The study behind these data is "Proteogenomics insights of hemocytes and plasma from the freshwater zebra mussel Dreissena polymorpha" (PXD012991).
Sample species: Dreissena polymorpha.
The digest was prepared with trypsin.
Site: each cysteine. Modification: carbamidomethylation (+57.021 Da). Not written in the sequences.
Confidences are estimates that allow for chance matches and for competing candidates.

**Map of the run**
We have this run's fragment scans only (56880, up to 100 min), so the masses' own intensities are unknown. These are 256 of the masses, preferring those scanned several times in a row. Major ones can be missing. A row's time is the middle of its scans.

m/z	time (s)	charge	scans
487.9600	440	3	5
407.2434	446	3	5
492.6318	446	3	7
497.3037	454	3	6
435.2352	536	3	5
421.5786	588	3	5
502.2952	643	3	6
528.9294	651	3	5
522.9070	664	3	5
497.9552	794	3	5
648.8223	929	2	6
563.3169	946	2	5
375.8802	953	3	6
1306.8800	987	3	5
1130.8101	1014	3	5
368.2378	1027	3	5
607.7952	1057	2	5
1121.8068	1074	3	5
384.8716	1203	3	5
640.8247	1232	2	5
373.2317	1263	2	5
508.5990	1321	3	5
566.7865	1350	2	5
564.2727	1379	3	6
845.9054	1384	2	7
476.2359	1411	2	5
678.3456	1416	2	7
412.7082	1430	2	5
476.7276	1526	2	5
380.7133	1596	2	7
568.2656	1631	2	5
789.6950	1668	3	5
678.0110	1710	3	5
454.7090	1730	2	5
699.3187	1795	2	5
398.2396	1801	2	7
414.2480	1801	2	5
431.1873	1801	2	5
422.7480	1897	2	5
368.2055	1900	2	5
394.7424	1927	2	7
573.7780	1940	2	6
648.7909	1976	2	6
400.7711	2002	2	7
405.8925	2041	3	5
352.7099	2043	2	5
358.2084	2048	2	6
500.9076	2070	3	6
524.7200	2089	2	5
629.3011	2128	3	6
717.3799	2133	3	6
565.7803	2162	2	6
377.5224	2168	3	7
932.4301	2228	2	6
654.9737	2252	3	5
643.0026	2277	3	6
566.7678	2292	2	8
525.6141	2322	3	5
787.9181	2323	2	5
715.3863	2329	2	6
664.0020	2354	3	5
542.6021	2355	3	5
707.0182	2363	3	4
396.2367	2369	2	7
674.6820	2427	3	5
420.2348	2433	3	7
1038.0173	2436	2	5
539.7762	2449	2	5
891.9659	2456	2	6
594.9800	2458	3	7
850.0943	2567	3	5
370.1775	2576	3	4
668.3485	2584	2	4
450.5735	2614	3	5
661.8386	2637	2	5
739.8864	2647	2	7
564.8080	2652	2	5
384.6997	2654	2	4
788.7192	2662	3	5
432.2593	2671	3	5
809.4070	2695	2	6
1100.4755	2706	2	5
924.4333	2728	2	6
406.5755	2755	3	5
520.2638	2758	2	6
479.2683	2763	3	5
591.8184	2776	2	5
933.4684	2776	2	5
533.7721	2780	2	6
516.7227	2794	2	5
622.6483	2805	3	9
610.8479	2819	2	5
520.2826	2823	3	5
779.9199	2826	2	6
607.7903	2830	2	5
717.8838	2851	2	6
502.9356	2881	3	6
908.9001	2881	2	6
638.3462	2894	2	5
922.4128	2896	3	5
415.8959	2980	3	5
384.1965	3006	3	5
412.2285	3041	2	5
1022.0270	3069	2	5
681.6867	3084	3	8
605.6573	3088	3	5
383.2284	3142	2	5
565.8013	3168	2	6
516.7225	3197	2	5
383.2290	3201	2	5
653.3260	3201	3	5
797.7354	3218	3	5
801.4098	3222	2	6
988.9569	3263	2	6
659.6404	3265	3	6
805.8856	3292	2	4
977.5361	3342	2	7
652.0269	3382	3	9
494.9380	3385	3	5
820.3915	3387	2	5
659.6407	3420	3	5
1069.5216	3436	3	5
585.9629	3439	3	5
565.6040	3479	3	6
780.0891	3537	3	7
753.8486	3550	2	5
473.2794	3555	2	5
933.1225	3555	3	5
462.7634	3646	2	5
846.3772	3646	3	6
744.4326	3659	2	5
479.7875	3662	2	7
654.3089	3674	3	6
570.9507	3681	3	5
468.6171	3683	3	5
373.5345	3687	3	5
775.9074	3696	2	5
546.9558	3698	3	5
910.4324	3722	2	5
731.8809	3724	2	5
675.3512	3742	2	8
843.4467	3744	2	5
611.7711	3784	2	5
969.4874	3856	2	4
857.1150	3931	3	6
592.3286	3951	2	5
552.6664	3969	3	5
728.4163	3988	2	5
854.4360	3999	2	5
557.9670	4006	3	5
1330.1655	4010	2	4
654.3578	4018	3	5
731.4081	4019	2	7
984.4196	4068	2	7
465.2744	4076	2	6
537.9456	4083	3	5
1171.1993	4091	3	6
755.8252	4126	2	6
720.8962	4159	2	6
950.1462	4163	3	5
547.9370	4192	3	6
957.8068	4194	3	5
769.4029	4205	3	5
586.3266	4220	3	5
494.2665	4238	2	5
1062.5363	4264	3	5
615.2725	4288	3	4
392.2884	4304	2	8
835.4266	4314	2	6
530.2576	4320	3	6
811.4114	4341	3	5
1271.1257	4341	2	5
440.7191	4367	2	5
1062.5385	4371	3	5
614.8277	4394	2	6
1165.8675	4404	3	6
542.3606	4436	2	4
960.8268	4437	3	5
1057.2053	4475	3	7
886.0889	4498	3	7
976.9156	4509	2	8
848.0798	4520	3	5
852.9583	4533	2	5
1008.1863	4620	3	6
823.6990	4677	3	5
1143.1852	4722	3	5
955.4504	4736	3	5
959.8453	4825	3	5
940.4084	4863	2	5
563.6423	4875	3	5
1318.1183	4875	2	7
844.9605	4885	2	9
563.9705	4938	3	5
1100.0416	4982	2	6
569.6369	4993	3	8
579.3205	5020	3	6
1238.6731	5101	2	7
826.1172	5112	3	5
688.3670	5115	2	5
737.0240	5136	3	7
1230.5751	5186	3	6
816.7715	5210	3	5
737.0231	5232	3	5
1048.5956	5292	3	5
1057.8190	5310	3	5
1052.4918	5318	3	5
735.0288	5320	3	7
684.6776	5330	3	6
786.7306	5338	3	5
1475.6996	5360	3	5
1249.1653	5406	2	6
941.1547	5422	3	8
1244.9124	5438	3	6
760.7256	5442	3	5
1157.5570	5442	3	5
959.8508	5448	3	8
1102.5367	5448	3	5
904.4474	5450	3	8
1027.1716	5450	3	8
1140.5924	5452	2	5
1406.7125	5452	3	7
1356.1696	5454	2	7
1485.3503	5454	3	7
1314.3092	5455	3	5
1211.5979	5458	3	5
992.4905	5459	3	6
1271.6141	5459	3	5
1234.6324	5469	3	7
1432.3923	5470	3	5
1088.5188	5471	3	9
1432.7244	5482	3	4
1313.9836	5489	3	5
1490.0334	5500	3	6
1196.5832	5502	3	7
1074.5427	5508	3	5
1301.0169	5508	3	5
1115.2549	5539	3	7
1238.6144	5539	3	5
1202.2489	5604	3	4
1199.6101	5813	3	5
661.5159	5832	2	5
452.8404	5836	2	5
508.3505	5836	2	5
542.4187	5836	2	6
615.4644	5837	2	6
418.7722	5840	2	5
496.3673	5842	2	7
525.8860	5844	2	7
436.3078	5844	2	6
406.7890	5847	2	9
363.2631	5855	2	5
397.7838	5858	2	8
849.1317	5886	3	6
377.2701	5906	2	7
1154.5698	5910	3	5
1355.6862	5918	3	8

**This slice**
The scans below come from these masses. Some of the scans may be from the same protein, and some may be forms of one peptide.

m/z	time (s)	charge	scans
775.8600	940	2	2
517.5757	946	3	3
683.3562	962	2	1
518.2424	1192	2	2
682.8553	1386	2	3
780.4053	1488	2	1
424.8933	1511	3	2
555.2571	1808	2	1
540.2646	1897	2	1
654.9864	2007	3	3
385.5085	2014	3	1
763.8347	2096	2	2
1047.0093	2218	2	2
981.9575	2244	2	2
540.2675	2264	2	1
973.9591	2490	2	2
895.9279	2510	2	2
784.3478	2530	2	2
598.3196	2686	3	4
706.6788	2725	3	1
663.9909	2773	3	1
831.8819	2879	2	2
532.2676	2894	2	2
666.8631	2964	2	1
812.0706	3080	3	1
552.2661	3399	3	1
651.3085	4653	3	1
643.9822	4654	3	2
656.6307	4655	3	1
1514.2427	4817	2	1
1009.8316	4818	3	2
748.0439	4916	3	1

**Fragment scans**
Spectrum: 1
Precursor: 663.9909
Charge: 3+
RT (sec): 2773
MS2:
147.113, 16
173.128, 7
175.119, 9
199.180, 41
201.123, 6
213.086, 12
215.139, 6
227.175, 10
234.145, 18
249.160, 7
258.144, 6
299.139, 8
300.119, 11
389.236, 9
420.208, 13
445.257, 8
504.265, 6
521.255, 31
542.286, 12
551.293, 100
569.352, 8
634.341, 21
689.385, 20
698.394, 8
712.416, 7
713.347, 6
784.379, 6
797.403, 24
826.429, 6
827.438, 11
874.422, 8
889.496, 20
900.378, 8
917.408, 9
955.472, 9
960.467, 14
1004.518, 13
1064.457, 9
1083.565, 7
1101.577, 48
Assignments: 147.113 -> y1, 258.144 -> y2-H2O, 389.236 -> y3, 569.352 -> b4, 698.394 -> b5, 827.438 -> b6, 1064.457 -> y9
Leading candidate: RK(+43.01)LQEEVDDANMELEK
Confidence in the match: less likely
Not ruled out: nothing close

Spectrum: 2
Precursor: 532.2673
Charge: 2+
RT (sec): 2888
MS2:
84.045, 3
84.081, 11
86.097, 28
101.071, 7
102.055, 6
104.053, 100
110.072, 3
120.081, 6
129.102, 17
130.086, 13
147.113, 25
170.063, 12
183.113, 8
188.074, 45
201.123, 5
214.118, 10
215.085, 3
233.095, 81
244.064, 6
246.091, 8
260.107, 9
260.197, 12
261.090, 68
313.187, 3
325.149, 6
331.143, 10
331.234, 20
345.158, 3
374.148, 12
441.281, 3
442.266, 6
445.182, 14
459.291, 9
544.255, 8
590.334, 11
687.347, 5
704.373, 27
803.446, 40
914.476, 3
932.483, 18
Assignments: 84.045 -> E-H2O immonium, 84.081 -> K-NH3 immonium, 86.097 -> L/I immonium, 101.071 -> Q immonium, 102.055 -> E immonium, 104.053 -> M immonium, 129.102 -> y1-H2O, 130.086 -> y1-NH3, 147.113 -> y1, 214.118 -> int. VN, 233.095 -> a2, 246.091 -> int. NM, 260.107 -> int. MQ, 260.197 -> y2, 261.090 -> b2, 313.187 -> int. QAL, 331.143 -> int. MQA, 331.234 -> y3, 345.158 -> int. VNM, 374.148 -> int. NMQ, 441.281 -> y4-H2O, 442.266 -> y4-NH3, 445.182 -> int. NMQA, 459.291 -> y4, 590.334 -> y5, 687.347 -> y6-NH3, 704.373 -> y6, 803.446 -> y7, 914.476 -> y8-H2O, 932.483 -> y8
Leading candidate: MEVNMQALK
Confidence in the match: almost certain
Not ruled out: nothing close

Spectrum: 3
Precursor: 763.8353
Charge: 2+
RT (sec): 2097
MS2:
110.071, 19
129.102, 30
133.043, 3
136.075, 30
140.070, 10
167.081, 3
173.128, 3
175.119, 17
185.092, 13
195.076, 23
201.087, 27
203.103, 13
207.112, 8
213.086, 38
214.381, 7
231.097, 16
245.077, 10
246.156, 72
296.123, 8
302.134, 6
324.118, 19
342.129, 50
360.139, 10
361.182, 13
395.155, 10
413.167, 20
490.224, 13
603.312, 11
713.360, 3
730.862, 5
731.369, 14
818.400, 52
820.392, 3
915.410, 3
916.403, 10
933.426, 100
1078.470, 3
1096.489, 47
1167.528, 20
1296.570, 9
Assignments: 136.075 -> Y immonium, 175.119 -> y1, 201.087 -> int. EA, 203.103 -> a2, 213.086 -> b2-H2O, 231.097 -> b2, 245.077 -> int. ED, 246.156 -> y2, 302.134 -> int. TEA, 342.129 -> b3-H2O, 360.139 -> b3, 361.182 -> y3, 413.167 -> b4-H2O, 490.224 -> y4, 603.312 -> y5, 713.360 -> y6-H2O, 731.369 -> y6, 818.400 -> y7, 915.410 -> y8-H2O, 916.403 -> y8-NH3, 933.426 -> y8, 1078.470 -> y9-H2O, 1096.489 -> y9, 1167.528 -> y10, 1296.570 -> y11
Leading candidate: ETEAYN(+0.98)SQIEDAR
Confidence in the match: almost certain
Not ruled out: nothing close

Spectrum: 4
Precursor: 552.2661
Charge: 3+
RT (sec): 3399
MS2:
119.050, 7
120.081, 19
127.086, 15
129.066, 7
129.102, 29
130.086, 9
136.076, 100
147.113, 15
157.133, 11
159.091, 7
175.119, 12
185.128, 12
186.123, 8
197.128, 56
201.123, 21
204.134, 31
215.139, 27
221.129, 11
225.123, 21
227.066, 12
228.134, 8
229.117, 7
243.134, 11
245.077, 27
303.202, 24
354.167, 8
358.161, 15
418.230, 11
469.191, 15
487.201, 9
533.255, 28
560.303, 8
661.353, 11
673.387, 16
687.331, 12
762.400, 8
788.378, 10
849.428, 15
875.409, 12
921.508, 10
Assignments: nothing assigned
Leading candidate: unidentified

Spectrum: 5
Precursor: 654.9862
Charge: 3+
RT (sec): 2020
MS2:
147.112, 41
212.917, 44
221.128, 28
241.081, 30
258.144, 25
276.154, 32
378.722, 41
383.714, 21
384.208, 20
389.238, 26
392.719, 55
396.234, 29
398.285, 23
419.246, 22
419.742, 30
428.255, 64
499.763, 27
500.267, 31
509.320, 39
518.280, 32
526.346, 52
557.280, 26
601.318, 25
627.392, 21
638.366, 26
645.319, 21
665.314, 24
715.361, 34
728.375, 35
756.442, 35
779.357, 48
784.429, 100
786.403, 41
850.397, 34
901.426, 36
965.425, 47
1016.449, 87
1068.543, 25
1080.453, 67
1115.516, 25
Assignments: 147.112 -> y1, 258.144 -> y2-H2O, 276.154 -> y2, 383.714 -> b6-H2O 2+, 384.208 -> b6-NH3 2+, 389.238 -> y3, 392.719 -> b6 2+, 398.285 -> b3, 499.763 -> b8 2+, 500.267 -> y4-H2O, 509.320 -> b4-NH3, 518.280 -> y4, 526.346 -> b4, 557.280 -> b9 2+, 601.318 -> y5-CH4SO, 638.366 -> b5-NH3, 665.314 -> y5, 715.361 -> y6-CH4SO, 779.357 -> y6, 784.429 -> b6, 786.403 -> y7-CH4SO, 850.397 -> y7, 901.426 -> y8-CH4SO, 965.425 -> y8, 1016.449 -> y9-CH4SO, 1080.453 -> y9, 1115.516 -> y10-CH4SO
Leading candidate: RKLQEEVDDANM(+15.99)ELEK
Confidence in the match: almost certain
Not ruled out: nothing close

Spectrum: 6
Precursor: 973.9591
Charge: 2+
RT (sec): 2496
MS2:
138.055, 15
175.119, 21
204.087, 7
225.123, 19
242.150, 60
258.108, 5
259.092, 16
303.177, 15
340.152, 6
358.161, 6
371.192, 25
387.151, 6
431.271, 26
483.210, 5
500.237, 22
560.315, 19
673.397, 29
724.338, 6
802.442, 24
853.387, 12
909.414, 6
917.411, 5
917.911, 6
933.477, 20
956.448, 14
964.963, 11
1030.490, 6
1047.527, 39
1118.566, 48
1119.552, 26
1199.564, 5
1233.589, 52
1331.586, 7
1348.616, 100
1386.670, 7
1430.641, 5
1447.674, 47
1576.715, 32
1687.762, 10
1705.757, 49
Assignments: 175.119 -> y1, 225.123 -> b2-NH3, 242.150 -> b2, 258.108 -> int. QE, 259.092 -> int. EE, 303.177 -> y2, 340.152 -> int. EEV-H2O, 358.161 -> int. EEV, 371.192 -> b3, 387.151 -> int. QEE, 431.271 -> y3, 483.210 -> b4-NH3, 500.237 -> b4, 560.315 -> y4, 673.397 -> y5, 724.338 -> y12 2+, 802.442 -> y6, 853.387 -> y14 2+, 917.411 -> y15 2+, 917.911 -> y15 2+ iso1, 933.477 -> y7, 964.963 -> prec-H2O 2+, 1030.490 -> y8-NH3, 1047.527 -> y8, 1118.566 -> y9, 1233.589 -> y10, 1331.586 -> y11-NH3, 1348.616 -> y11, 1430.641 -> y12-NH3, 1447.674 -> y12, 1576.715 -> y13, 1687.762 -> y14-H2O, 1705.757 -> y14
Leading candidate: LQEEVDDANMELEKQR
Confidence in the match: almost certain
Not ruled out: nothing close

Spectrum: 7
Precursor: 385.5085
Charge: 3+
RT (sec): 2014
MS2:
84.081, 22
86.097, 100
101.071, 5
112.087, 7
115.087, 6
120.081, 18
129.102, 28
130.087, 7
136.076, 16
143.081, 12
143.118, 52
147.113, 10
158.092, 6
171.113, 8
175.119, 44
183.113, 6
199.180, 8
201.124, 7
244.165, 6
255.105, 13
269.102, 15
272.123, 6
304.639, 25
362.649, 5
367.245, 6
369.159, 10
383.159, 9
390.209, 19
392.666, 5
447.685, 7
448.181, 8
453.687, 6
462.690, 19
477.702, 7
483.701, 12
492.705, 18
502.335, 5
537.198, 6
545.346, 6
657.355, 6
Assignments: 86.097 -> L/I immonium, 101.071 -> Q immonium, 112.087 -> R-NH3 immonium, 143.118 -> a2, 158.092 -> y1-NH3, 171.113 -> b2, 175.119 -> y1, 390.209 -> y3, 448.181 -> y7-H2O 2+, 483.701 -> y8-H2O 2+, 492.705 -> y8 2+, 537.198 -> b5
Leading candidate: GLAEQVESQR and a calcium ion in place of two protons (+37.947 Da), position not fixed by the fragments
Confidence in the match: about even
Not ruled out: nothing close

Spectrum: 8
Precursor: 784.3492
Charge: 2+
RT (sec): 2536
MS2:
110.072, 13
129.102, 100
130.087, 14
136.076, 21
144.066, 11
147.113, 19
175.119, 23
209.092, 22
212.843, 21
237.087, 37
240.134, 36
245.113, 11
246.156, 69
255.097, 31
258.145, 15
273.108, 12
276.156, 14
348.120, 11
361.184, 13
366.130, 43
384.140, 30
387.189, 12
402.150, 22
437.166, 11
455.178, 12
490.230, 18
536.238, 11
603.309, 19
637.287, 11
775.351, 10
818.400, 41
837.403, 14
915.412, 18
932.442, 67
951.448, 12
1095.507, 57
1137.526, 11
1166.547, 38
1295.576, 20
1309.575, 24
Relative to scan 3, the neutral mass is about 41.03 Da heavier. Shared peaks include that scan's y1, y2, y3, y4, y5 and y7.
Assignments: 136.076 -> Y immonium, 144.066 -> a1, 175.119 -> y1, 245.113 -> a2, 246.156 -> y2, 255.097 -> b2-H2O, 273.108 -> b2, 361.184 -> y3, 384.140 -> b3-H2O, 402.150 -> b3, 455.178 -> b4-H2O, 490.230 -> y4, 603.309 -> y5, 818.400 -> y7, 915.412 -> y8-NH3, 932.442 -> y8, 1095.507 -> y9, 1166.547 -> y10, 1295.576 -> y11
Leading candidate: (+42.01)-ETEAYNSQIEDAR
Confidence in the match: more likely than not
Not ruled out: nothing close

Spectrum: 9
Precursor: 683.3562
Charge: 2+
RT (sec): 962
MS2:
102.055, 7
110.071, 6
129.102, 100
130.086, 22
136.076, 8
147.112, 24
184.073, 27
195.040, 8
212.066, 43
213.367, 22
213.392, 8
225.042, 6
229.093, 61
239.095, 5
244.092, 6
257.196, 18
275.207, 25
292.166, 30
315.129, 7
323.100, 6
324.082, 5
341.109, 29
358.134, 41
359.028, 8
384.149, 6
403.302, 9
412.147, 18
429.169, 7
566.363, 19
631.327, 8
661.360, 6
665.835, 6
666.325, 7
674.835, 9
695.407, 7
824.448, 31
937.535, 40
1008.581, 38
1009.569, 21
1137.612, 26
Assignments: 102.055 -> E immonium, 129.102 -> y1-H2O, 130.086 -> y1-NH3, 136.076 -> Y immonium, 147.112 -> y1, 212.066 -> b2-NH3, 229.093 -> b2, 244.092 -> int. NE, 257.196 -> y2-H2O, 275.207 -> y2, 292.166 -> int. YK, 315.129 -> int. NEA, 341.109 -> b3-NH3, 358.134 -> b3, 403.302 -> y3, 412.147 -> b4-NH3, 429.169 -> b4, 566.363 -> y4, 674.835 -> prec-NH3 2+, 695.407 -> y5, 824.448 -> y6, 937.535 -> y7, 1137.612 -> y9
Leading candidate: NNEALEEYKKK
Confidence in the match: almost certain
Not ruled out: nothing close

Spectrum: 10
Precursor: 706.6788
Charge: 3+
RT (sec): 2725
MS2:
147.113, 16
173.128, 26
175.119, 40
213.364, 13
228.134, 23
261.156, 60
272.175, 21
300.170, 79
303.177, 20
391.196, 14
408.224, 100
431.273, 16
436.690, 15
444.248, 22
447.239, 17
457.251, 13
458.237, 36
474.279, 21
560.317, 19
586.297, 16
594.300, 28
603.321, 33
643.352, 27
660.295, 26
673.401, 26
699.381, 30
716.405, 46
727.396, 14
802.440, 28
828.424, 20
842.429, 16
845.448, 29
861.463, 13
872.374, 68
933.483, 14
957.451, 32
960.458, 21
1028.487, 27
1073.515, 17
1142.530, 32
Assignments: 175.119 -> y1, 303.177 -> y2, 457.251 -> y3-NH3, 474.279 -> y3, 586.297 -> y4-NH3, 603.321 -> y4, 699.381 -> y5-NH3, 716.405 -> y5, 727.396 -> b6, 828.424 -> y6-NH3, 842.429 -> b7, 845.448 -> y6, 957.451 -> b8, 1028.487 -> b9, 1142.530 -> b10
Leading candidate: KLQEEVDDANMELEK(+43.01)QR
Confidence in the match: highly likely
Not ruled out: nothing close

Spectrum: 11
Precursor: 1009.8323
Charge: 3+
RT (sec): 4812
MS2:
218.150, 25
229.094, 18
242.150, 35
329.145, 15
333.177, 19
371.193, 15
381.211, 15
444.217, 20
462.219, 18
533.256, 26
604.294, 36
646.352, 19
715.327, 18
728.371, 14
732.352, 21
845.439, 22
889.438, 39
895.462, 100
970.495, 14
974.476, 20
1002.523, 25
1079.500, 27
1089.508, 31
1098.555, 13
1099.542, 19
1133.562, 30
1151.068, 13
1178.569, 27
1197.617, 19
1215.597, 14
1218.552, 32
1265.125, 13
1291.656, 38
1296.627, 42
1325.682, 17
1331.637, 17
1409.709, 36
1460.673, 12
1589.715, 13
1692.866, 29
Assignments: 218.150 -> y2, 242.150 -> b3, 329.145 -> int. AEQ, 333.177 -> y3, 371.193 -> b4, 462.219 -> y4, 533.256 -> y5, 604.294 -> y6, 715.327 -> y7-NH3, 732.352 -> y7, 845.439 -> y8, 974.476 -> y9, 1089.508 -> y10, 1098.555 -> b10, 1151.068 -> y20 2+, 1197.617 -> b11, 1215.597 -> y21 2+, 1218.552 -> y11, 1265.125 -> y22 2+, 1325.682 -> b12, 1331.637 -> y12, 1460.673 -> y13, 1589.715 -> y14
Leading candidate: GLAEQVESQRVQIEELEDELQAAEDAK
Confidence in the match: almost certain
Not ruled out: nothing close
Another precursor seems to contribute: LALETTVLVETYELPDGR, charge 2, m/z 1010.04; its peaks: 444.217 -> y4, 1079.500 -> y9, 1178.569 -> y10, 1291.656 -> y11

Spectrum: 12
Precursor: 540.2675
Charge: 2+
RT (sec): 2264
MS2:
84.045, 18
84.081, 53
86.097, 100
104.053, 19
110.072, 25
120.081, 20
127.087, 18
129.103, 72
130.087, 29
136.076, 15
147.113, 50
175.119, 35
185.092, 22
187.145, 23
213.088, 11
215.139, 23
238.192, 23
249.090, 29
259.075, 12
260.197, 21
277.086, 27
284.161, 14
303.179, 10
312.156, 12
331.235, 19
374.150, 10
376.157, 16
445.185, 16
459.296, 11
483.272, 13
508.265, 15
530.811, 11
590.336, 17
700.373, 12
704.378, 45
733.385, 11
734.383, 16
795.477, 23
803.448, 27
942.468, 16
Against scan 2, this peptide measures about 16.00 Da heavier. Shared peaks include that scan's y1, y2, y3, y4, y5, y6 and y7. Moved by the same mass: scan 2's b2 to 277.086.
Assignments: 84.045 -> E-H2O immonium, 84.081 -> K-NH3 immonium, 86.097 -> L/I immonium, 104.053 -> M immonium, 129.103 -> y1-H2O, 130.087 -> y1-NH3, 147.113 -> y1, 213.088 -> b2-CH4SO, 249.090 -> a2, 259.075 -> b2-H2O, 260.197 -> y2, 277.086 -> b2, 312.156 -> b3-CH4SO, 331.235 -> y3, 374.150 -> int. NMQ, 376.157 -> b3, 445.185 -> int. NMQA, 459.296 -> y4, 508.265 -> prec-CH4SO 2+, 590.336 -> y5, 704.378 -> y6, 803.448 -> y7
Leading candidate: M(+15.99)EVNMQALK
Confidence in the match: almost certain
Not ruled out: nothing close

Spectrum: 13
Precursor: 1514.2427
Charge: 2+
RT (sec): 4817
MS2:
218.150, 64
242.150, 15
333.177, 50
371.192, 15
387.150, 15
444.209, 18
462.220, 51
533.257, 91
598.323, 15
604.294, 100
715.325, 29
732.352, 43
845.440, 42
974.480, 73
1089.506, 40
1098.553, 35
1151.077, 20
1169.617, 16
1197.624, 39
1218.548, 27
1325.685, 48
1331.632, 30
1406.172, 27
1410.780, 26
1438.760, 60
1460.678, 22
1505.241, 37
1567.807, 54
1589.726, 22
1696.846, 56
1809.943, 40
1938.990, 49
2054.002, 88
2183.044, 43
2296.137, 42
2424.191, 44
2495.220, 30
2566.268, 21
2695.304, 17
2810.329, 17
The same neutral mass as scan 11, at another charge and at about the same time. Recurring here: that scan's y7, y8, y9, y10, y11, y12, y13 and y14.
Assignments: 218.150 -> y2, 242.150 -> b3, 333.177 -> y3, 371.192 -> b4, 387.150 -> int. AAED, 444.209 -> y4-H2O, 462.220 -> y4, 533.257 -> y5, 598.323 -> b6, 604.294 -> y6, 715.325 -> y7-NH3, 732.352 -> y7, 845.440 -> y8, 974.480 -> y9, 1089.506 -> y10, 1098.553 -> b10, 1197.624 -> b11, 1218.548 -> y11, 1325.685 -> b12, 1331.632 -> y12, 1410.780 -> a13, 1438.760 -> b13, 1460.678 -> y13, 1505.241 -> prec-H2O 2+, 1567.807 -> b14, 1589.726 -> y14, 1696.846 -> b15, 1809.943 -> b16, 1938.990 -> b17, 2054.002 -> b18, 2183.044 -> b19, 2296.137 -> b20, 2424.191 -> b21, 2495.220 -> b22, 2566.268 -> b23, 2695.304 -> b24, 2810.329 -> b25
Leading candidate: GLAEQVESQRVQIEELEDELQAAEDAK
Confidence in the match: almost certain
Not ruled out: nothing close

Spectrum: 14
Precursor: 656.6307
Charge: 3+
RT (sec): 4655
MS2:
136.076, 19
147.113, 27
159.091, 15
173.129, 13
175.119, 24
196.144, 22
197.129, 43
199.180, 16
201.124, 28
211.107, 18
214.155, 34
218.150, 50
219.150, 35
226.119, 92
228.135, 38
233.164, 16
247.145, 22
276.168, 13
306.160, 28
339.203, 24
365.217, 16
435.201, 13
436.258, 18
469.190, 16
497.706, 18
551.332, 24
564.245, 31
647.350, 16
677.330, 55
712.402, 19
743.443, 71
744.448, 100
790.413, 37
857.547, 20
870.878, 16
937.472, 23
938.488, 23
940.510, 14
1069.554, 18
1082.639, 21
Assignments: 147.113 -> y1, 201.124 -> y2-NH3, 211.107 -> b2-NH3, 218.150 -> y2, 228.135 -> b2, 870.878 -> y15 2+
Leading candidate: VQIEELEDELQAAEDAK and a calcium ion in place of two protons (+37.947 Da), position not fixed by the fragments
Confidence in the match: about even
Not ruled out: nothing close

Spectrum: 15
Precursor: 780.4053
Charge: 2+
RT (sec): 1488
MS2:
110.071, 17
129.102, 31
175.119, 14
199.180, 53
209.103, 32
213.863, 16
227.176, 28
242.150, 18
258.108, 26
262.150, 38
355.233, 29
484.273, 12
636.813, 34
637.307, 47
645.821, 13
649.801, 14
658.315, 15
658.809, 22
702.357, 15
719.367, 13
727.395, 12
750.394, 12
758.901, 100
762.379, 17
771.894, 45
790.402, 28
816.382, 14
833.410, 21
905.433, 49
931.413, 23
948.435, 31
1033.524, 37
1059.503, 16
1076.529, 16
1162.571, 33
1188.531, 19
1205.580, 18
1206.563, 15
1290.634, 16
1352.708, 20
Assignments: 175.119 -> y1, 199.180 -> a2, 227.176 -> b2, 242.150 -> int. LQ, 258.108 -> int. QE, 262.150 -> y2, 355.233 -> b3, 484.273 -> b4, 658.315 -> y11-H2O 2+, 658.809 -> y11-NH3 2+, 727.395 -> b6, 762.379 -> y6, 771.894 -> prec-NH3 2+, 816.382 -> y7-NH3, 833.410 -> y7, 931.413 -> y8-NH3, 948.435 -> y8, 1059.503 -> y9-NH3, 1076.529 -> y9, 1205.580 -> y10
Leading candidate: LLQEKDAAEK(+43.01)ESR
Confidence in the match: more likely than not
Not ruled out: LLQEK(+43.01)DAAEKESR [less likely]
Same sequence; the site is what is uncertain.

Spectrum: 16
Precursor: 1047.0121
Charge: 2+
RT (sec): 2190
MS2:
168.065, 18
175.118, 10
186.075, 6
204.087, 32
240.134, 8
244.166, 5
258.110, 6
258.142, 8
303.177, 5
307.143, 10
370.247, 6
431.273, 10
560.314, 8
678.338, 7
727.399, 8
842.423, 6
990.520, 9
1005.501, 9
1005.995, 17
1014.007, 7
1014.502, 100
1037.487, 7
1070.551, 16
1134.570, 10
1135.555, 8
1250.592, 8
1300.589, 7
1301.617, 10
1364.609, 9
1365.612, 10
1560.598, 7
Assignments: 175.118 -> y1, 303.177 -> y2, 370.247 -> b3, 431.273 -> y3, 560.314 -> y4, 727.399 -> b6, 842.423 -> b7, 1014.007 -> prec-CH4SO 2+, 1014.502 -> prec-CH4SO 2+ iso1, 1037.487 -> prec-NH3 2+, 1070.551 -> y9-CH4SO, 1364.609 -> y11, 1365.612 -> y11 iso1
Leading candidate: KLQEEVDDANM(+15.99)ELEKQR isolated at M+2
Confidence in the match: almost certain
Not ruled out: nothing close

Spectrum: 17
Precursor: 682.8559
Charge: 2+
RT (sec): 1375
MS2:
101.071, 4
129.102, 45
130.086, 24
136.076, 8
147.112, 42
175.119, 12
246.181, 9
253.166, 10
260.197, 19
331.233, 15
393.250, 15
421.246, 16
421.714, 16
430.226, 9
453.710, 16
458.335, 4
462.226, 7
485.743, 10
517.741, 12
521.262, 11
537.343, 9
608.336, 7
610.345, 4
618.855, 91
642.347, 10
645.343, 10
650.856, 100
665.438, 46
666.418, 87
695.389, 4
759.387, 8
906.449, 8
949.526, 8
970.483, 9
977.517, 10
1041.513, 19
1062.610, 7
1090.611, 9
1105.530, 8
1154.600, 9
Compared with scan 12, this peptide measures about 285.18 Da heavier. Shared peaks include that scan's y1, y2 and y3.
Assignments: 101.071 -> Q immonium, 129.102 -> y1-H2O, 130.086 -> y1-NH3, 147.112 -> y1, 253.166 -> b2-NH3, 260.197 -> y2, 331.233 -> y3, 453.710 -> b7 2+, 517.741 -> b8 2+, 645.343 -> b5, 650.856 -> prec-CH4SO 2+, 759.387 -> b6, 970.483 -> b8-CH4SO, 1041.513 -> b9-CH4SO, 1105.530 -> b9, 1154.600 -> b10-CH4SO
Leading candidate: LRM(+15.99)EVNM(+15.99)QALK
Confidence in the match: almost certain
Not ruled out: nothing close

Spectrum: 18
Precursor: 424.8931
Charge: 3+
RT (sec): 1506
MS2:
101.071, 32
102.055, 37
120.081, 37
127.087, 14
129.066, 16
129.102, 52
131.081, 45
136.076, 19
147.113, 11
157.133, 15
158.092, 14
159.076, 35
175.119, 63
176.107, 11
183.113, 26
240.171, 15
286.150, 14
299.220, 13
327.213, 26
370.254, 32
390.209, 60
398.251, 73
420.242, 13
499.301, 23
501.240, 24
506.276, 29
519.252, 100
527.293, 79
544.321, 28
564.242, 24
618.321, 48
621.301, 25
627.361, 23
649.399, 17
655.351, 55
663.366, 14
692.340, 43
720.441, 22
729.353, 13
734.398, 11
Assignments: 101.071 -> Q immonium, 102.055 -> E immonium, 158.092 -> y1-NH3, 175.119 -> y1, 286.150 -> y2-NH3, 299.220 -> a3, 327.213 -> b3, 370.254 -> a4, 390.209 -> y3, 398.251 -> b4, 499.301 -> a5, 501.240 -> y4-H2O, 519.252 -> y4, 527.293 -> b5, 618.321 -> y5, 627.361 -> a6, 655.351 -> b6, 729.353 -> y6-NH3
Leading candidate: RGLAEQVESQR
Confidence in the match: almost certain
Not ruled out: nothing close

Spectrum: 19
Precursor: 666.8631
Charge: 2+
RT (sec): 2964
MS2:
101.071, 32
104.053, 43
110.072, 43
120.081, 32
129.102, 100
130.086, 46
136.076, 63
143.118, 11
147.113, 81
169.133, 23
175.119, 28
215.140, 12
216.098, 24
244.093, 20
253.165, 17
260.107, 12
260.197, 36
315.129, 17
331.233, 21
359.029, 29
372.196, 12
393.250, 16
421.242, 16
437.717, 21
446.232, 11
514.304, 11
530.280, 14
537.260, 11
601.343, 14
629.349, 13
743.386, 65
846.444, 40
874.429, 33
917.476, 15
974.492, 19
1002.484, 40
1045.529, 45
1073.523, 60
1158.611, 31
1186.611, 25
Relative to scan 17, the neutral mass is about 31.99 Da lighter. Shared peaks include that scan's y1, y2 and y3. Shifted by that mass, divided by the ion's charge: that scan's b7 2+ to 437.717, b9 to 1073.523.
Assignments: 101.071 -> Q immonium, 104.053 -> M immonium, 129.102 -> y1-H2O, 130.086 -> y1-NH3, 147.113 -> y1, 253.165 -> b2-NH3, 260.107 -> int. MQ, 260.197 -> y2, 331.233 -> y3, 372.196 -> b6 2+, 437.717 -> b7 2+, 530.280 -> b4, 537.260 -> b9 2+, 629.349 -> b5, 743.386 -> b6, 874.429 -> b7, 974.492 -> a8, 1002.484 -> b8, 1045.529 -> y9-H2O, 1073.523 -> b9, 1158.611 -> a10, 1186.611 -> b10
Leading candidate: LRMEVNMQALK
Confidence in the match: almost certain
Not ruled out: nothing close
Another precursor seems to contribute: NEAVQQGVANAASSAAQGAVR, charge 3, m/z 667.00; its peaks: 175.119 -> y1, 244.093 -> b2, 315.129 -> b3, 601.343 -> y6, 846.444 -> y9, 917.476 -> y10

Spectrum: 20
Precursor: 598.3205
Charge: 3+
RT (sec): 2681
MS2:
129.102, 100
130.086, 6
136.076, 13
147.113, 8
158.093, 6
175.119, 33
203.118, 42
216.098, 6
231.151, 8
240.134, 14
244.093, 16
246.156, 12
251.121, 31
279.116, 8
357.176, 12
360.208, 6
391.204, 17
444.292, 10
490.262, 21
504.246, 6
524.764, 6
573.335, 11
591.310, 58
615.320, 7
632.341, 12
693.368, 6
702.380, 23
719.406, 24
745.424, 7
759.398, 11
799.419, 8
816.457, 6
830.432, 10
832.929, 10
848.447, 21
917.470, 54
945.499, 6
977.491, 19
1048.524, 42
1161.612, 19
Assignments: 158.093 -> y1-NH3, 175.119 -> y1, 216.098 -> int. DQ-CO, 244.093 -> int. DQ, 357.176 -> int. DQL, 360.208 -> y6 2+, 490.262 -> y4, 504.246 -> int. FDQL, 524.764 -> y9 2+, 591.310 -> y5, 615.320 -> b5-NH3, 632.341 -> b5, 693.368 -> b12-NH3 2+, 702.380 -> y6-NH3, 719.406 -> y6, 745.424 -> b6, 759.398 -> y13 2+, 816.457 -> b7, 830.432 -> y7-H2O, 832.929 -> y14 2+, 848.447 -> y7, 945.499 -> b8, 977.491 -> y8, 1048.524 -> y9, 1161.612 -> y10
Leading candidate: KFDQLLAEEKTVSER
Confidence in the match: almost certain
Not ruled out: nothing close

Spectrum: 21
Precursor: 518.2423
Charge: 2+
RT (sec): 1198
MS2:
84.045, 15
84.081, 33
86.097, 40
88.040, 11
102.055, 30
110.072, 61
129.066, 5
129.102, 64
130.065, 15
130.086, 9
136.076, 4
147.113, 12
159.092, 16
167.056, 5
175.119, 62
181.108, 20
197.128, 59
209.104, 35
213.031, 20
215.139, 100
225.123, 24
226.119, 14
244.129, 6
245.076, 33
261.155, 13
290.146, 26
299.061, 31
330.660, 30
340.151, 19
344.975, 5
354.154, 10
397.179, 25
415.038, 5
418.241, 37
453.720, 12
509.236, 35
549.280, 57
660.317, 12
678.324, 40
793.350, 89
Assignments: 84.045 -> E-H2O immonium, 84.081 -> K-NH3 immonium, 86.097 -> L/I immonium, 88.040 -> D immonium, 102.055 -> a1, 175.119 -> y1, 215.139 -> a2, 225.123 -> b2-H2O, 244.129 -> int. KD, 245.076 -> int. DE, 290.146 -> y2, 330.660 -> y5-H2O 2+, 340.151 -> b3-H2O, 397.179 -> y6 2+, 418.241 -> y3, 453.720 -> y7 2+, 509.236 -> prec-H2O 2+, 549.280 -> y4, 660.317 -> y5-H2O, 678.324 -> y5, 793.350 -> y6
Leading candidate: ELDEMKDR
Confidence in the match: almost certain
Not ruled out: nothing close

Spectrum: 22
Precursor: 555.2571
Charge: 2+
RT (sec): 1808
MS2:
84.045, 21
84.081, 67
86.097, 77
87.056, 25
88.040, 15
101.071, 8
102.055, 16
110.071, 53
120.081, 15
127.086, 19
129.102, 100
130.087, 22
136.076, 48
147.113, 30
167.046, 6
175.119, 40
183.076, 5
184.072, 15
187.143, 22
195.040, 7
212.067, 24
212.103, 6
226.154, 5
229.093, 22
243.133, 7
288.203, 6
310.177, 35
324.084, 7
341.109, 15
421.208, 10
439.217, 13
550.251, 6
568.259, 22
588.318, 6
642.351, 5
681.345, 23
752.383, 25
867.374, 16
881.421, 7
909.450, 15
Compared with scan 9, the neutral mass is about 256.20 Da lighter. Recurring here: scan 9's b2 and y1. Shifted by that mass: that scan's y5 to 439.217 (y3 here), y6 to 568.259 (y4 here), y7 to 681.345 (y5 here), y9 to 881.421 (y7 here).
Assignments: 84.045 -> E-H2O immonium, 84.081 -> K-NH3 immonium, 86.097 -> L/I immonium, 87.056 -> a1, 102.055 -> E immonium, 129.102 -> y1-H2O, 130.087 -> y1-NH3, 136.076 -> Y immonium, 147.113 -> y1, 212.067 -> b2-NH3, 229.093 -> b2, 243.133 -> int. LE, 310.177 -> y2, 341.109 -> b3-NH3, 421.208 -> y3-H2O, 439.217 -> y3, 550.251 -> y4-H2O, 568.259 -> y4, 681.345 -> y5, 752.383 -> y6, 881.421 -> y7
Leading candidate: NNEALEEYK
Confidence in the match: almost certain
Not ruled out: nothing close

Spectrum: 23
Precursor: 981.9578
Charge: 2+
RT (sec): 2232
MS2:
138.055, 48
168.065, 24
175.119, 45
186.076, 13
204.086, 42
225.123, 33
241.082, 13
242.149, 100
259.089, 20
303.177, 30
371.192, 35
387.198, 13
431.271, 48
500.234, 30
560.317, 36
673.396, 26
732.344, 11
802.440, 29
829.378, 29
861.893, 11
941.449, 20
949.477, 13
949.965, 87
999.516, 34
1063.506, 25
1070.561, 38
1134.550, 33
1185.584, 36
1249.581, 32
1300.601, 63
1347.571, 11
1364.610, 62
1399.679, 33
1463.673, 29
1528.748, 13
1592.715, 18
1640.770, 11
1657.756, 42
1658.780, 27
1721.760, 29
Compared with scan 6, this peptide measures about 16.00 Da heavier. Recurring here: that scan's b3, b4, y1, y2, y3, y4, y5 and y6. Shifted by that mass: that scan's y7 to 949.477, y8 to 1063.506, y9 to 1134.550, y10 to 1249.581, y11 to 1364.610.
Assignments: 175.119 -> y1, 225.123 -> b2-NH3, 242.149 -> b2, 303.177 -> y2, 371.192 -> b3, 431.271 -> y3, 500.234 -> b4, 560.317 -> y4, 673.396 -> y5, 732.344 -> y12 2+, 802.440 -> y6, 949.477 -> y7, 999.516 -> y8-CH4SO, 1063.506 -> y8, 1070.561 -> y9-CH4SO, 1134.550 -> y9, 1185.584 -> y10-CH4SO, 1249.581 -> y10, 1300.601 -> y11-CH4SO, 1347.571 -> y11-NH3, 1364.610 -> y11, 1399.679 -> y12-CH4SO, 1463.673 -> y12, 1592.715 -> y13, 1657.756 -> y14-CH4SO, 1721.760 -> y14
Leading candidate: LQEEVDDANM(+15.99)ELEKQR
Confidence in the match: almost certain
Not ruled out: nothing close

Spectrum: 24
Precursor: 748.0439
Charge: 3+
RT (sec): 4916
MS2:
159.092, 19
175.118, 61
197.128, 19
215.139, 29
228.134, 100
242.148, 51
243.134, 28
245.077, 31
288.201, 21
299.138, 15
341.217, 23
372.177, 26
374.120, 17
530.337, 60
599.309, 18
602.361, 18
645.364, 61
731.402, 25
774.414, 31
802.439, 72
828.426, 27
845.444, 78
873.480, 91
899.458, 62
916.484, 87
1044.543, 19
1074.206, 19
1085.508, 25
Assignments: 175.118 -> y1, 215.139 -> int. IE-CO, 228.134 -> b2, 242.148 -> int. QI, 243.134 -> int. IE, 245.077 -> int. ED, 288.201 -> y2, 341.217 -> b3, 372.177 -> int. IEE, 374.120 -> int. EDE, 530.337 -> y4, 599.309 -> b5, 645.364 -> y5, 774.414 -> y6, 828.426 -> y7-NH3, 845.444 -> y7, 899.458 -> y8-NH3, 916.484 -> y8, 1044.543 -> y9, 1085.508 -> b9
Leading candidate: VQIEELEDELQAAEDAK(+43.01)LR
Confidence in the match: highly likely
Not ruled out: nothing close

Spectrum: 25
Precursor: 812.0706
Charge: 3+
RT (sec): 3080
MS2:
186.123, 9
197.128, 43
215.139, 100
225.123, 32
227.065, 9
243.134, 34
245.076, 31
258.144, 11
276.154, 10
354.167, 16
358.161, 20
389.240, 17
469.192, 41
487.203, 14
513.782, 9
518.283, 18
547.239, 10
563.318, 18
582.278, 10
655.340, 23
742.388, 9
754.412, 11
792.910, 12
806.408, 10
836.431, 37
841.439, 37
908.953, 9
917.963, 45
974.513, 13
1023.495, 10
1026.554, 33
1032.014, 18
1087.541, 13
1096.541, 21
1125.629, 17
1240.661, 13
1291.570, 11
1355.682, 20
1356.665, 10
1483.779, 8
Assignments: 186.123 -> int. GK, 215.139 -> a2, 225.123 -> b2-H2O, 227.065 -> int. ED-H2O, 243.134 -> b2, 245.076 -> int. ED, 258.144 -> y2-H2O, 276.154 -> y2, 354.167 -> b3-H2O, 358.161 -> int. LED, 389.240 -> y3, 469.192 -> b4-H2O, 487.203 -> b4, 513.782 -> y9 2+, 518.283 -> y4, 563.318 -> y10 2+, 582.278 -> b5-H2O, 655.340 -> y5, 742.388 -> y13 2+, 754.412 -> y6, 792.910 -> y14 2+, 836.431 -> y15 2+, 841.439 -> y7, 908.953 -> y16-H2O 2+, 917.963 -> y16 2+, 974.513 -> y17 2+, 1023.495 -> b18 2+, 1026.554 -> y9, 1032.014 -> y18 2+, 1087.541 -> y19-H2O 2+, 1096.541 -> y19 2+, 1125.629 -> y10, 1240.661 -> y11, 1291.570 -> b11-H2O, 1355.682 -> y12, 1483.779 -> y13
Leading candidate: ELEDLYSTKDDVGKSVHELEK
Confidence in the match: almost certain
Not ruled out: nothing close

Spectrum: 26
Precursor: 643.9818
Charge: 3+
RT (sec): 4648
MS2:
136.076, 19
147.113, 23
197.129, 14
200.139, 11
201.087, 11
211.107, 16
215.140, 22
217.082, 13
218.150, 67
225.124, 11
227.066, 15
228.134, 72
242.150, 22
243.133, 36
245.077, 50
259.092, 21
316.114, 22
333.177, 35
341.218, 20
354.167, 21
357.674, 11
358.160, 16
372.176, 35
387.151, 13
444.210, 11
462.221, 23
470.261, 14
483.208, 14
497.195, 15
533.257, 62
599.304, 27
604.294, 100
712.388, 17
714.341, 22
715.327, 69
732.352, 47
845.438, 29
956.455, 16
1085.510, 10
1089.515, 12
Relative to scan 13, the neutral mass is about 1097.55 Da lighter. Shared peaks include that scan's y2, y3, y4, y5, y6, y7, y8 and y10. Moved by the same mass: scan 13's b12 to 228.134 (b2 here), b13 to 341.218 (b3 here), b14 to 470.261 (b4 here), b15 to 599.304 (b5 here), b16 to 712.388 (b6 here).
Assignments: 147.113 -> y1, 200.139 -> a2, 201.087 -> int. AE, 211.107 -> b2-NH3, 215.140 -> int. IE-CO, 217.082 -> int. ED-CO, 218.150 -> y2, 225.124 -> int. IE-H2O, 227.066 -> int. ED-H2O, 228.134 -> b2, 242.150 -> int. QI, 243.133 -> int. IE, 245.077 -> int. ED, 259.092 -> int. EE, 316.114 -> int. AED, 333.177 -> y3, 341.218 -> b3, 354.167 -> int. IEE-H2O, 357.674 -> y7-H2O 2+, 358.160 -> int. LED, 372.176 -> int. IEE, 387.151 -> int. AAED, 444.210 -> y4-H2O, 462.221 -> y4, 470.261 -> b4, 533.257 -> y5, 599.304 -> b5, 604.294 -> y6, 712.388 -> b6, 714.341 -> y7-H2O, 715.327 -> y7-NH3, 732.352 -> y7, 845.438 -> y8, 956.455 -> b8, 1085.510 -> b9, 1089.515 -> y10
Leading candidate: VQIEELEDELQAAEDAK
Confidence in the match: almost certain
Not ruled out: nothing close

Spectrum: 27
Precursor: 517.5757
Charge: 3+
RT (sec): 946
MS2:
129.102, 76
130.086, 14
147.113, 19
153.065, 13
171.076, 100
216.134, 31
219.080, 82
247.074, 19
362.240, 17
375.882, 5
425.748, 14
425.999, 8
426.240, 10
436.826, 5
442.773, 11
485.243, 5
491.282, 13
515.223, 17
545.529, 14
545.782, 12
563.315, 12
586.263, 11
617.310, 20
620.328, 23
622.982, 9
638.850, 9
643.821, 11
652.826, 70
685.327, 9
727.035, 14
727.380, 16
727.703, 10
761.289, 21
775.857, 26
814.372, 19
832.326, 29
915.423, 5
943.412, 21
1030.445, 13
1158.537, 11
Assignments: 129.102 -> y1-H2O, 130.086 -> y1-NH3, 147.113 -> y1, 216.134 -> int. SK, 219.080 -> a2, 247.074 -> b2, 362.240 -> y3, 491.282 -> y4, 617.310 -> y11 2+, 620.328 -> y5, 643.821 -> y12-H2O 2+, 652.826 -> y12 2+, 761.289 -> b7, 775.857 -> prec 2+, 832.326 -> b8
Leading candidate: DMAGRDDAVEESKK
Confidence in the match: almost certain
Not ruled out: nothing close

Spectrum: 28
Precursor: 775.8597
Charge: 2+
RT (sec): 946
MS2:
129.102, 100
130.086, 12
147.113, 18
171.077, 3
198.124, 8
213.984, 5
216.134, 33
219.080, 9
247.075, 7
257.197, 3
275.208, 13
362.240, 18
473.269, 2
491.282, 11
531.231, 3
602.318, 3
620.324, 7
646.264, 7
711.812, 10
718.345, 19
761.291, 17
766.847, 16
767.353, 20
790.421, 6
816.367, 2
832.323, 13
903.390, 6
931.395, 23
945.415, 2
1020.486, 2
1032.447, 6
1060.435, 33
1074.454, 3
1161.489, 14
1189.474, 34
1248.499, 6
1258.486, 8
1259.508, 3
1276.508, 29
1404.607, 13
The same neutral mass as scan 27, in a different charge state and at about the same time. The peaks in common include that scan's b2, b7, b8, y1, y3, y4 and y5.
Assignments: 129.102 -> y1-H2O, 130.086 -> y1-NH3, 147.113 -> y1, 198.124 -> int. SK-H2O, 216.134 -> int. SK, 219.080 -> a2, 247.075 -> b2, 257.197 -> y2-H2O, 275.208 -> y2, 362.240 -> y3, 473.269 -> y4-H2O, 491.282 -> y4, 531.231 -> b5, 602.318 -> y5-H2O, 620.324 -> y5, 646.264 -> b6, 718.345 -> y13 2+, 761.291 -> b7, 766.847 -> prec-H2O 2+, 767.353 -> prec-NH3 2+, 790.421 -> y7, 832.323 -> b8, 931.395 -> b9, 1020.486 -> y9, 1032.447 -> a10, 1060.435 -> b10, 1161.489 -> a11, 1189.474 -> b11, 1258.486 -> b12-H2O, 1276.508 -> b12, 1404.607 -> b13
Leading candidate: DMAGRDDAVEESKK
Confidence in the match: almost certain
Not ruled out: nothing close

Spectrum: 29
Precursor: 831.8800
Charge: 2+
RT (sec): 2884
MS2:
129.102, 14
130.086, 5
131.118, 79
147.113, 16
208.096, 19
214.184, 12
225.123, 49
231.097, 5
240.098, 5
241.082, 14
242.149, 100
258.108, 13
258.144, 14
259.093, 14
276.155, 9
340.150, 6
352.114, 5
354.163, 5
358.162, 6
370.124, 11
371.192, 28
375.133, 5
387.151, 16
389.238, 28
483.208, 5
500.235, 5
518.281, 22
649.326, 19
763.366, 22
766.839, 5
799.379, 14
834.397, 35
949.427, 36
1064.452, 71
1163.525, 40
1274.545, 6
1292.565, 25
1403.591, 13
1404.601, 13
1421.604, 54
Against scan 6, the neutral mass is about 284.16 Da lighter. Recurring here: scan 6's b2, b3 and b4. Shifted by that mass: scan 6's y3 to 147.113 (y1 here), y4 to 276.155 (y2 here), y5 to 389.238 (y3 here), y6 to 518.281 (y4 here), y7 to 649.326 (y5 here).
Assignments: 129.102 -> y1-H2O, 130.086 -> y1-NH3, 147.113 -> y1, 225.123 -> b2-NH3, 231.097 -> int. EE-CO, 240.098 -> int. QE-H2O, 241.082 -> int. EE-H2O, 242.149 -> b2, 258.108 -> int. QE, 258.144 -> y2-H2O, 259.093 -> int. EE, 276.155 -> y2, 340.150 -> int. EEV-H2O, 354.163 -> b3-NH3, 358.162 -> int. EEV, 371.192 -> b3, 375.133 -> int. NME, 387.151 -> int. QEE, 389.238 -> y3, 483.208 -> b4-NH3, 500.235 -> b4, 518.281 -> y4, 649.326 -> y5, 763.366 -> y6, 834.397 -> y7, 949.427 -> y8, 1064.452 -> y9, 1163.525 -> y10, 1292.565 -> y11, 1403.591 -> y12-H2O, 1404.601 -> y12-H2O iso1, 1421.604 -> y12
Leading candidate: LQEEVDDANMELEK
Confidence in the match: almost certain
Not ruled out: nothing close

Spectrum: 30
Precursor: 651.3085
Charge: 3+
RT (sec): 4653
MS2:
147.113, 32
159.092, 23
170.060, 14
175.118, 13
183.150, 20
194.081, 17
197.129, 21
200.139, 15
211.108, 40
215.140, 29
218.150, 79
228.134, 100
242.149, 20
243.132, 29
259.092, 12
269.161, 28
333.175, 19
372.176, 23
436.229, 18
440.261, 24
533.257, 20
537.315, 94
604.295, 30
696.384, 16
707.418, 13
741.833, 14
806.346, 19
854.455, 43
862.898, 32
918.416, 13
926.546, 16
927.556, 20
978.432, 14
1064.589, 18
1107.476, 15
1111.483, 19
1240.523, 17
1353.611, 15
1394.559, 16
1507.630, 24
Against scan 26, the neutral mass is about 21.98 Da heavier. Shared peaks include scan 26's b2, y1, y2, y3, y5 and y6. Shifted by that mass: that scan's b8 to 978.432, b9 to 1107.476, y10 to 1111.483.
Assignments: 147.113 -> y1, 200.139 -> a2, 211.108 -> b2-NH3, 215.140 -> int. IE-CO, 218.150 -> y2, 228.134 -> b2, 242.149 -> int. QI, 243.132 -> int. IE, 259.092 -> int. EE, 333.175 -> y3, 372.176 -> int. IEE, 533.257 -> y5, 604.295 -> y6, 741.833 -> y13 2+, 806.346 -> y14 2+, 862.898 -> y15 2+, 918.416 -> y16-NH3 2+, 978.432 -> b8, 1107.476 -> b9, 1111.483 -> y10, 1240.523 -> y11, 1353.611 -> y12
Leading candidate: VQIEELEDELQAAEDAK with a sodium ion in place of a proton (+21.982 Da) (unlocalised)
Confidence in the match: highly likely
Not ruled out: nothing close

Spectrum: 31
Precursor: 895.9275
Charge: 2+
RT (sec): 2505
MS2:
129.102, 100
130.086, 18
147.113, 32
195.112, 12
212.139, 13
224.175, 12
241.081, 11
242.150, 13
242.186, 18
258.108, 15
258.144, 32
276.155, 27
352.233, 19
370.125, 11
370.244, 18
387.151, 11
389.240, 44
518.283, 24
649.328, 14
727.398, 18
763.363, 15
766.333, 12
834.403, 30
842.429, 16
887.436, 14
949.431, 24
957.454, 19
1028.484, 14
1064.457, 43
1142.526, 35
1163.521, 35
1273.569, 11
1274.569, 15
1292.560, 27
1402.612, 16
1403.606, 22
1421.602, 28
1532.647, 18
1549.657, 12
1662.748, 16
Against scan 29, the neutral mass is about 128.10 Da heavier. Shared peaks include scan 29's y5, y6, y7, y8, y9, y10, y11 and y12. Moved by the same mass: scan 29's b2 to 370.244 (b3 here).
Assignments: 129.102 -> y1-H2O, 130.086 -> y1-NH3, 147.113 -> y1, 224.175 -> b2-H2O, 242.150 -> int. LQ, 242.186 -> b2, 258.108 -> int. QE, 258.144 -> y2-H2O, 276.155 -> y2, 352.233 -> b3-H2O, 370.244 -> b3, 387.151 -> int. QEE, 389.240 -> y3, 518.283 -> y4, 649.328 -> y5, 727.398 -> b6, 763.363 -> y6, 766.333 -> y13-H2O 2+, 834.403 -> y7, 842.429 -> b7, 949.431 -> y8, 957.454 -> b8, 1028.484 -> b9, 1064.457 -> y9, 1142.526 -> b10, 1163.521 -> y10, 1273.569 -> b11, 1274.569 -> y11-H2O, 1292.560 -> y11, 1402.612 -> b12, 1403.606 -> y12-H2O, 1421.602 -> y12, 1532.647 -> y13-NH3, 1549.657 -> y13, 1662.748 -> y14
Leading candidate: KLQEEVDDANMELEK
Confidence in the match: almost certain
Not ruled out: nothing close

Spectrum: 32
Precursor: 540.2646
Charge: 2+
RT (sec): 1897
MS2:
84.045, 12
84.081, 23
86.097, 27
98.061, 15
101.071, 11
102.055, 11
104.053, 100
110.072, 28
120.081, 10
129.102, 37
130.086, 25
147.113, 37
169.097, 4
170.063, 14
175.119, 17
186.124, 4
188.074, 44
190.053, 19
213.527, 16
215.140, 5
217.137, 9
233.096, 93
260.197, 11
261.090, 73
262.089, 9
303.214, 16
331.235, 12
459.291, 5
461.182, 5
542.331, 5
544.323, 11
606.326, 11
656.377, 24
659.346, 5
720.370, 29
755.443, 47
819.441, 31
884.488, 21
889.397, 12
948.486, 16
The same precursor as scan 12, but 6 min earlier. A modification may sit on another residue here, which would move the fragments between the two sites. Shared peaks include scan 12's y1, y2, y3 and y4.
Assignments: 84.045 -> E-H2O immonium, 84.081 -> K-NH3 immonium, 86.097 -> L/I immonium, 101.071 -> Q immonium, 102.055 -> E immonium, 104.053 -> M immonium, 129.102 -> y1-H2O, 130.086 -> y1-NH3, 147.113 -> y1, 233.096 -> a2, 260.197 -> y2, 261.090 -> b2, 331.235 -> y3, 459.291 -> y4, 461.182 -> int. NM(+15.99)QA, 542.331 -> y5-CH4SO, 606.326 -> y5, 656.377 -> y6-CH4SO, 720.370 -> y6, 755.443 -> y7-CH4SO, 819.441 -> y7, 884.488 -> y8-CH4SO, 948.486 -> y8
Leading candidate: MEVNM(+15.99)QALK
Confidence in the match: almost certain
Not ruled out: nothing close

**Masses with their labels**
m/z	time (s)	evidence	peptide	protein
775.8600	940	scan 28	DMAGRDDAVEESKK	Myosin motor domain-containing protein (A0A9D4RDQ0)
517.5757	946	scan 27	DMAGRDDAVEESKK	Myosin motor domain-containing protein (A0A9D4RDQ0)
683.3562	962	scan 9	NNEALEEYKKK	Myosin motor domain-containing protein (A0A9D4RDQ0)
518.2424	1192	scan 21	ELDEMKDR	Myosin motor domain-containing protein (A0A9D4RDQ0)
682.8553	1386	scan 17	LRM(+15.99)EVNM(+15.99)QALK	Myosin motor domain-containing protein (A0A9D4RDQ0)
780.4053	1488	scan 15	LLQEKDAAEK(+43.01)ESR (site uncertain)	Myosin motor domain-containing protein (A0A9D4RDQ0)
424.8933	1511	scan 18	RGLAEQVESQR	Myosin motor domain-containing protein (A0A9D4RDQ0)
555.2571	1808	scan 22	NNEALEEYK	Myosin motor domain-containing protein (A0A9D4RDQ0)
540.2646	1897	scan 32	MEVNM(+15.99)QALK	Myosin motor domain-containing protein (A0A9D4RDQ0)
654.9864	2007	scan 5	RKLQEEVDDANM(+15.99)ELEK	Myosin motor domain-containing protein (A0A9D4RDQ0)
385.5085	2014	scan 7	GLAEQVESQR with a calcium ion in place of two protons (+37.947 Da); the site is not settled (only a guess)	Myosin motor domain-containing protein (A0A9D4RDQ0), if the peptide is right
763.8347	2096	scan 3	ETEAYN(+0.98)SQIEDAR	Myosin motor domain-containing protein (A0A9D4RDQ0)
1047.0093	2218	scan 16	KLQEEVDDANM(+15.99)ELEKQR isolated at M+2	Myosin motor domain-containing protein (A0A9D4RDQ0)
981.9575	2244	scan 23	LQEEVDDANM(+15.99)ELEKQR	Myosin motor domain-containing protein (A0A9D4RDQ0)
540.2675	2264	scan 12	M(+15.99)EVNMQALK	Myosin motor domain-containing protein (A0A9D4RDQ0)
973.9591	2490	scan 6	LQEEVDDANMELEKQR	Myosin motor domain-containing protein (A0A9D4RDQ0)
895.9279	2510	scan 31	KLQEEVDDANMELEK	Myosin motor domain-containing protein (A0A9D4RDQ0)
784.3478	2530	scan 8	(+42.01)-ETEAYNSQIEDAR (uncertain)	Myosin motor domain-containing protein (A0A9D4RDQ0), if the peptide is right
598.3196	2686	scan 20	KFDQLLAEEKTVSER	Myosin motor domain-containing protein (A0A9D4RDQ0)
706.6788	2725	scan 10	KLQEEVDDANMELEK(+43.01)QR	Myosin motor domain-containing protein (A0A9D4RDQ0)
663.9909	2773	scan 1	RK(+43.01)LQEEVDDANMELEK (only a guess)	Myosin motor domain-containing protein (A0A9D4RDQ0), if the peptide is right
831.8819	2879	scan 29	LQEEVDDANMELEK	Myosin motor domain-containing protein (A0A9D4RDQ0)
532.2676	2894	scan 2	MEVNMQALK	Myosin motor domain-containing protein (A0A9D4RDQ0)
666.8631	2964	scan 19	LRMEVNMQALK	Myosin motor domain-containing protein (A0A9D4RDQ0)
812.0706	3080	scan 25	ELEDLYSTKDDVGKSVHELEK	Myosin motor domain-containing protein (A0A9D4RDQ0)
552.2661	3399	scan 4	no label	-
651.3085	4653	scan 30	VQIEELEDELQAAEDAK + a sodium ion in place of a proton (+21.982 Da) (site open)	Myosin motor domain-containing protein (A0A9D4RDQ0)
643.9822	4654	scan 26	VQIEELEDELQAAEDAK	Myosin motor domain-containing protein (A0A9D4RDQ0)
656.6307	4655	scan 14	VQIEELEDELQAAEDAK with a calcium ion in place of two protons (+37.947 Da); the site is not settled (only a guess)	Myosin motor domain-containing protein (A0A9D4RDQ0), if the peptide is right
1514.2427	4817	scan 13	GLAEQVESQRVQIEELEDELQAAEDAK	Myosin motor domain-containing protein (A0A9D4RDQ0)
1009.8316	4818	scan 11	GLAEQVESQRVQIEELEDELQAAEDAK	Myosin motor domain-containing protein (A0A9D4RDQ0)
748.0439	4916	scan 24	VQIEELEDELQAAEDAK(+43.01)LR	Myosin motor domain-containing protein (A0A9D4RDQ0)

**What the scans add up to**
- Scans 2, 3, 5, 6, 9, 10, 11, 12, 13, 15, 16, 17, 18, 19, 20, 21, 22, 23, 24, 25, 26, 27, 28, 29, 30, 31 and 32: 19 peptides of Myosin motor domain-containing protein (DPMN_026642, A0A9D4RDQ0). These scans cover residues 1279-1289, 1293-1305, 1316-1333, 1345-1372, 1384-1391, 1405-1425, 1428-1466 and 1472-1485 of its 1856 residues. Scans 1, 7, 8 and 14 may belong here too.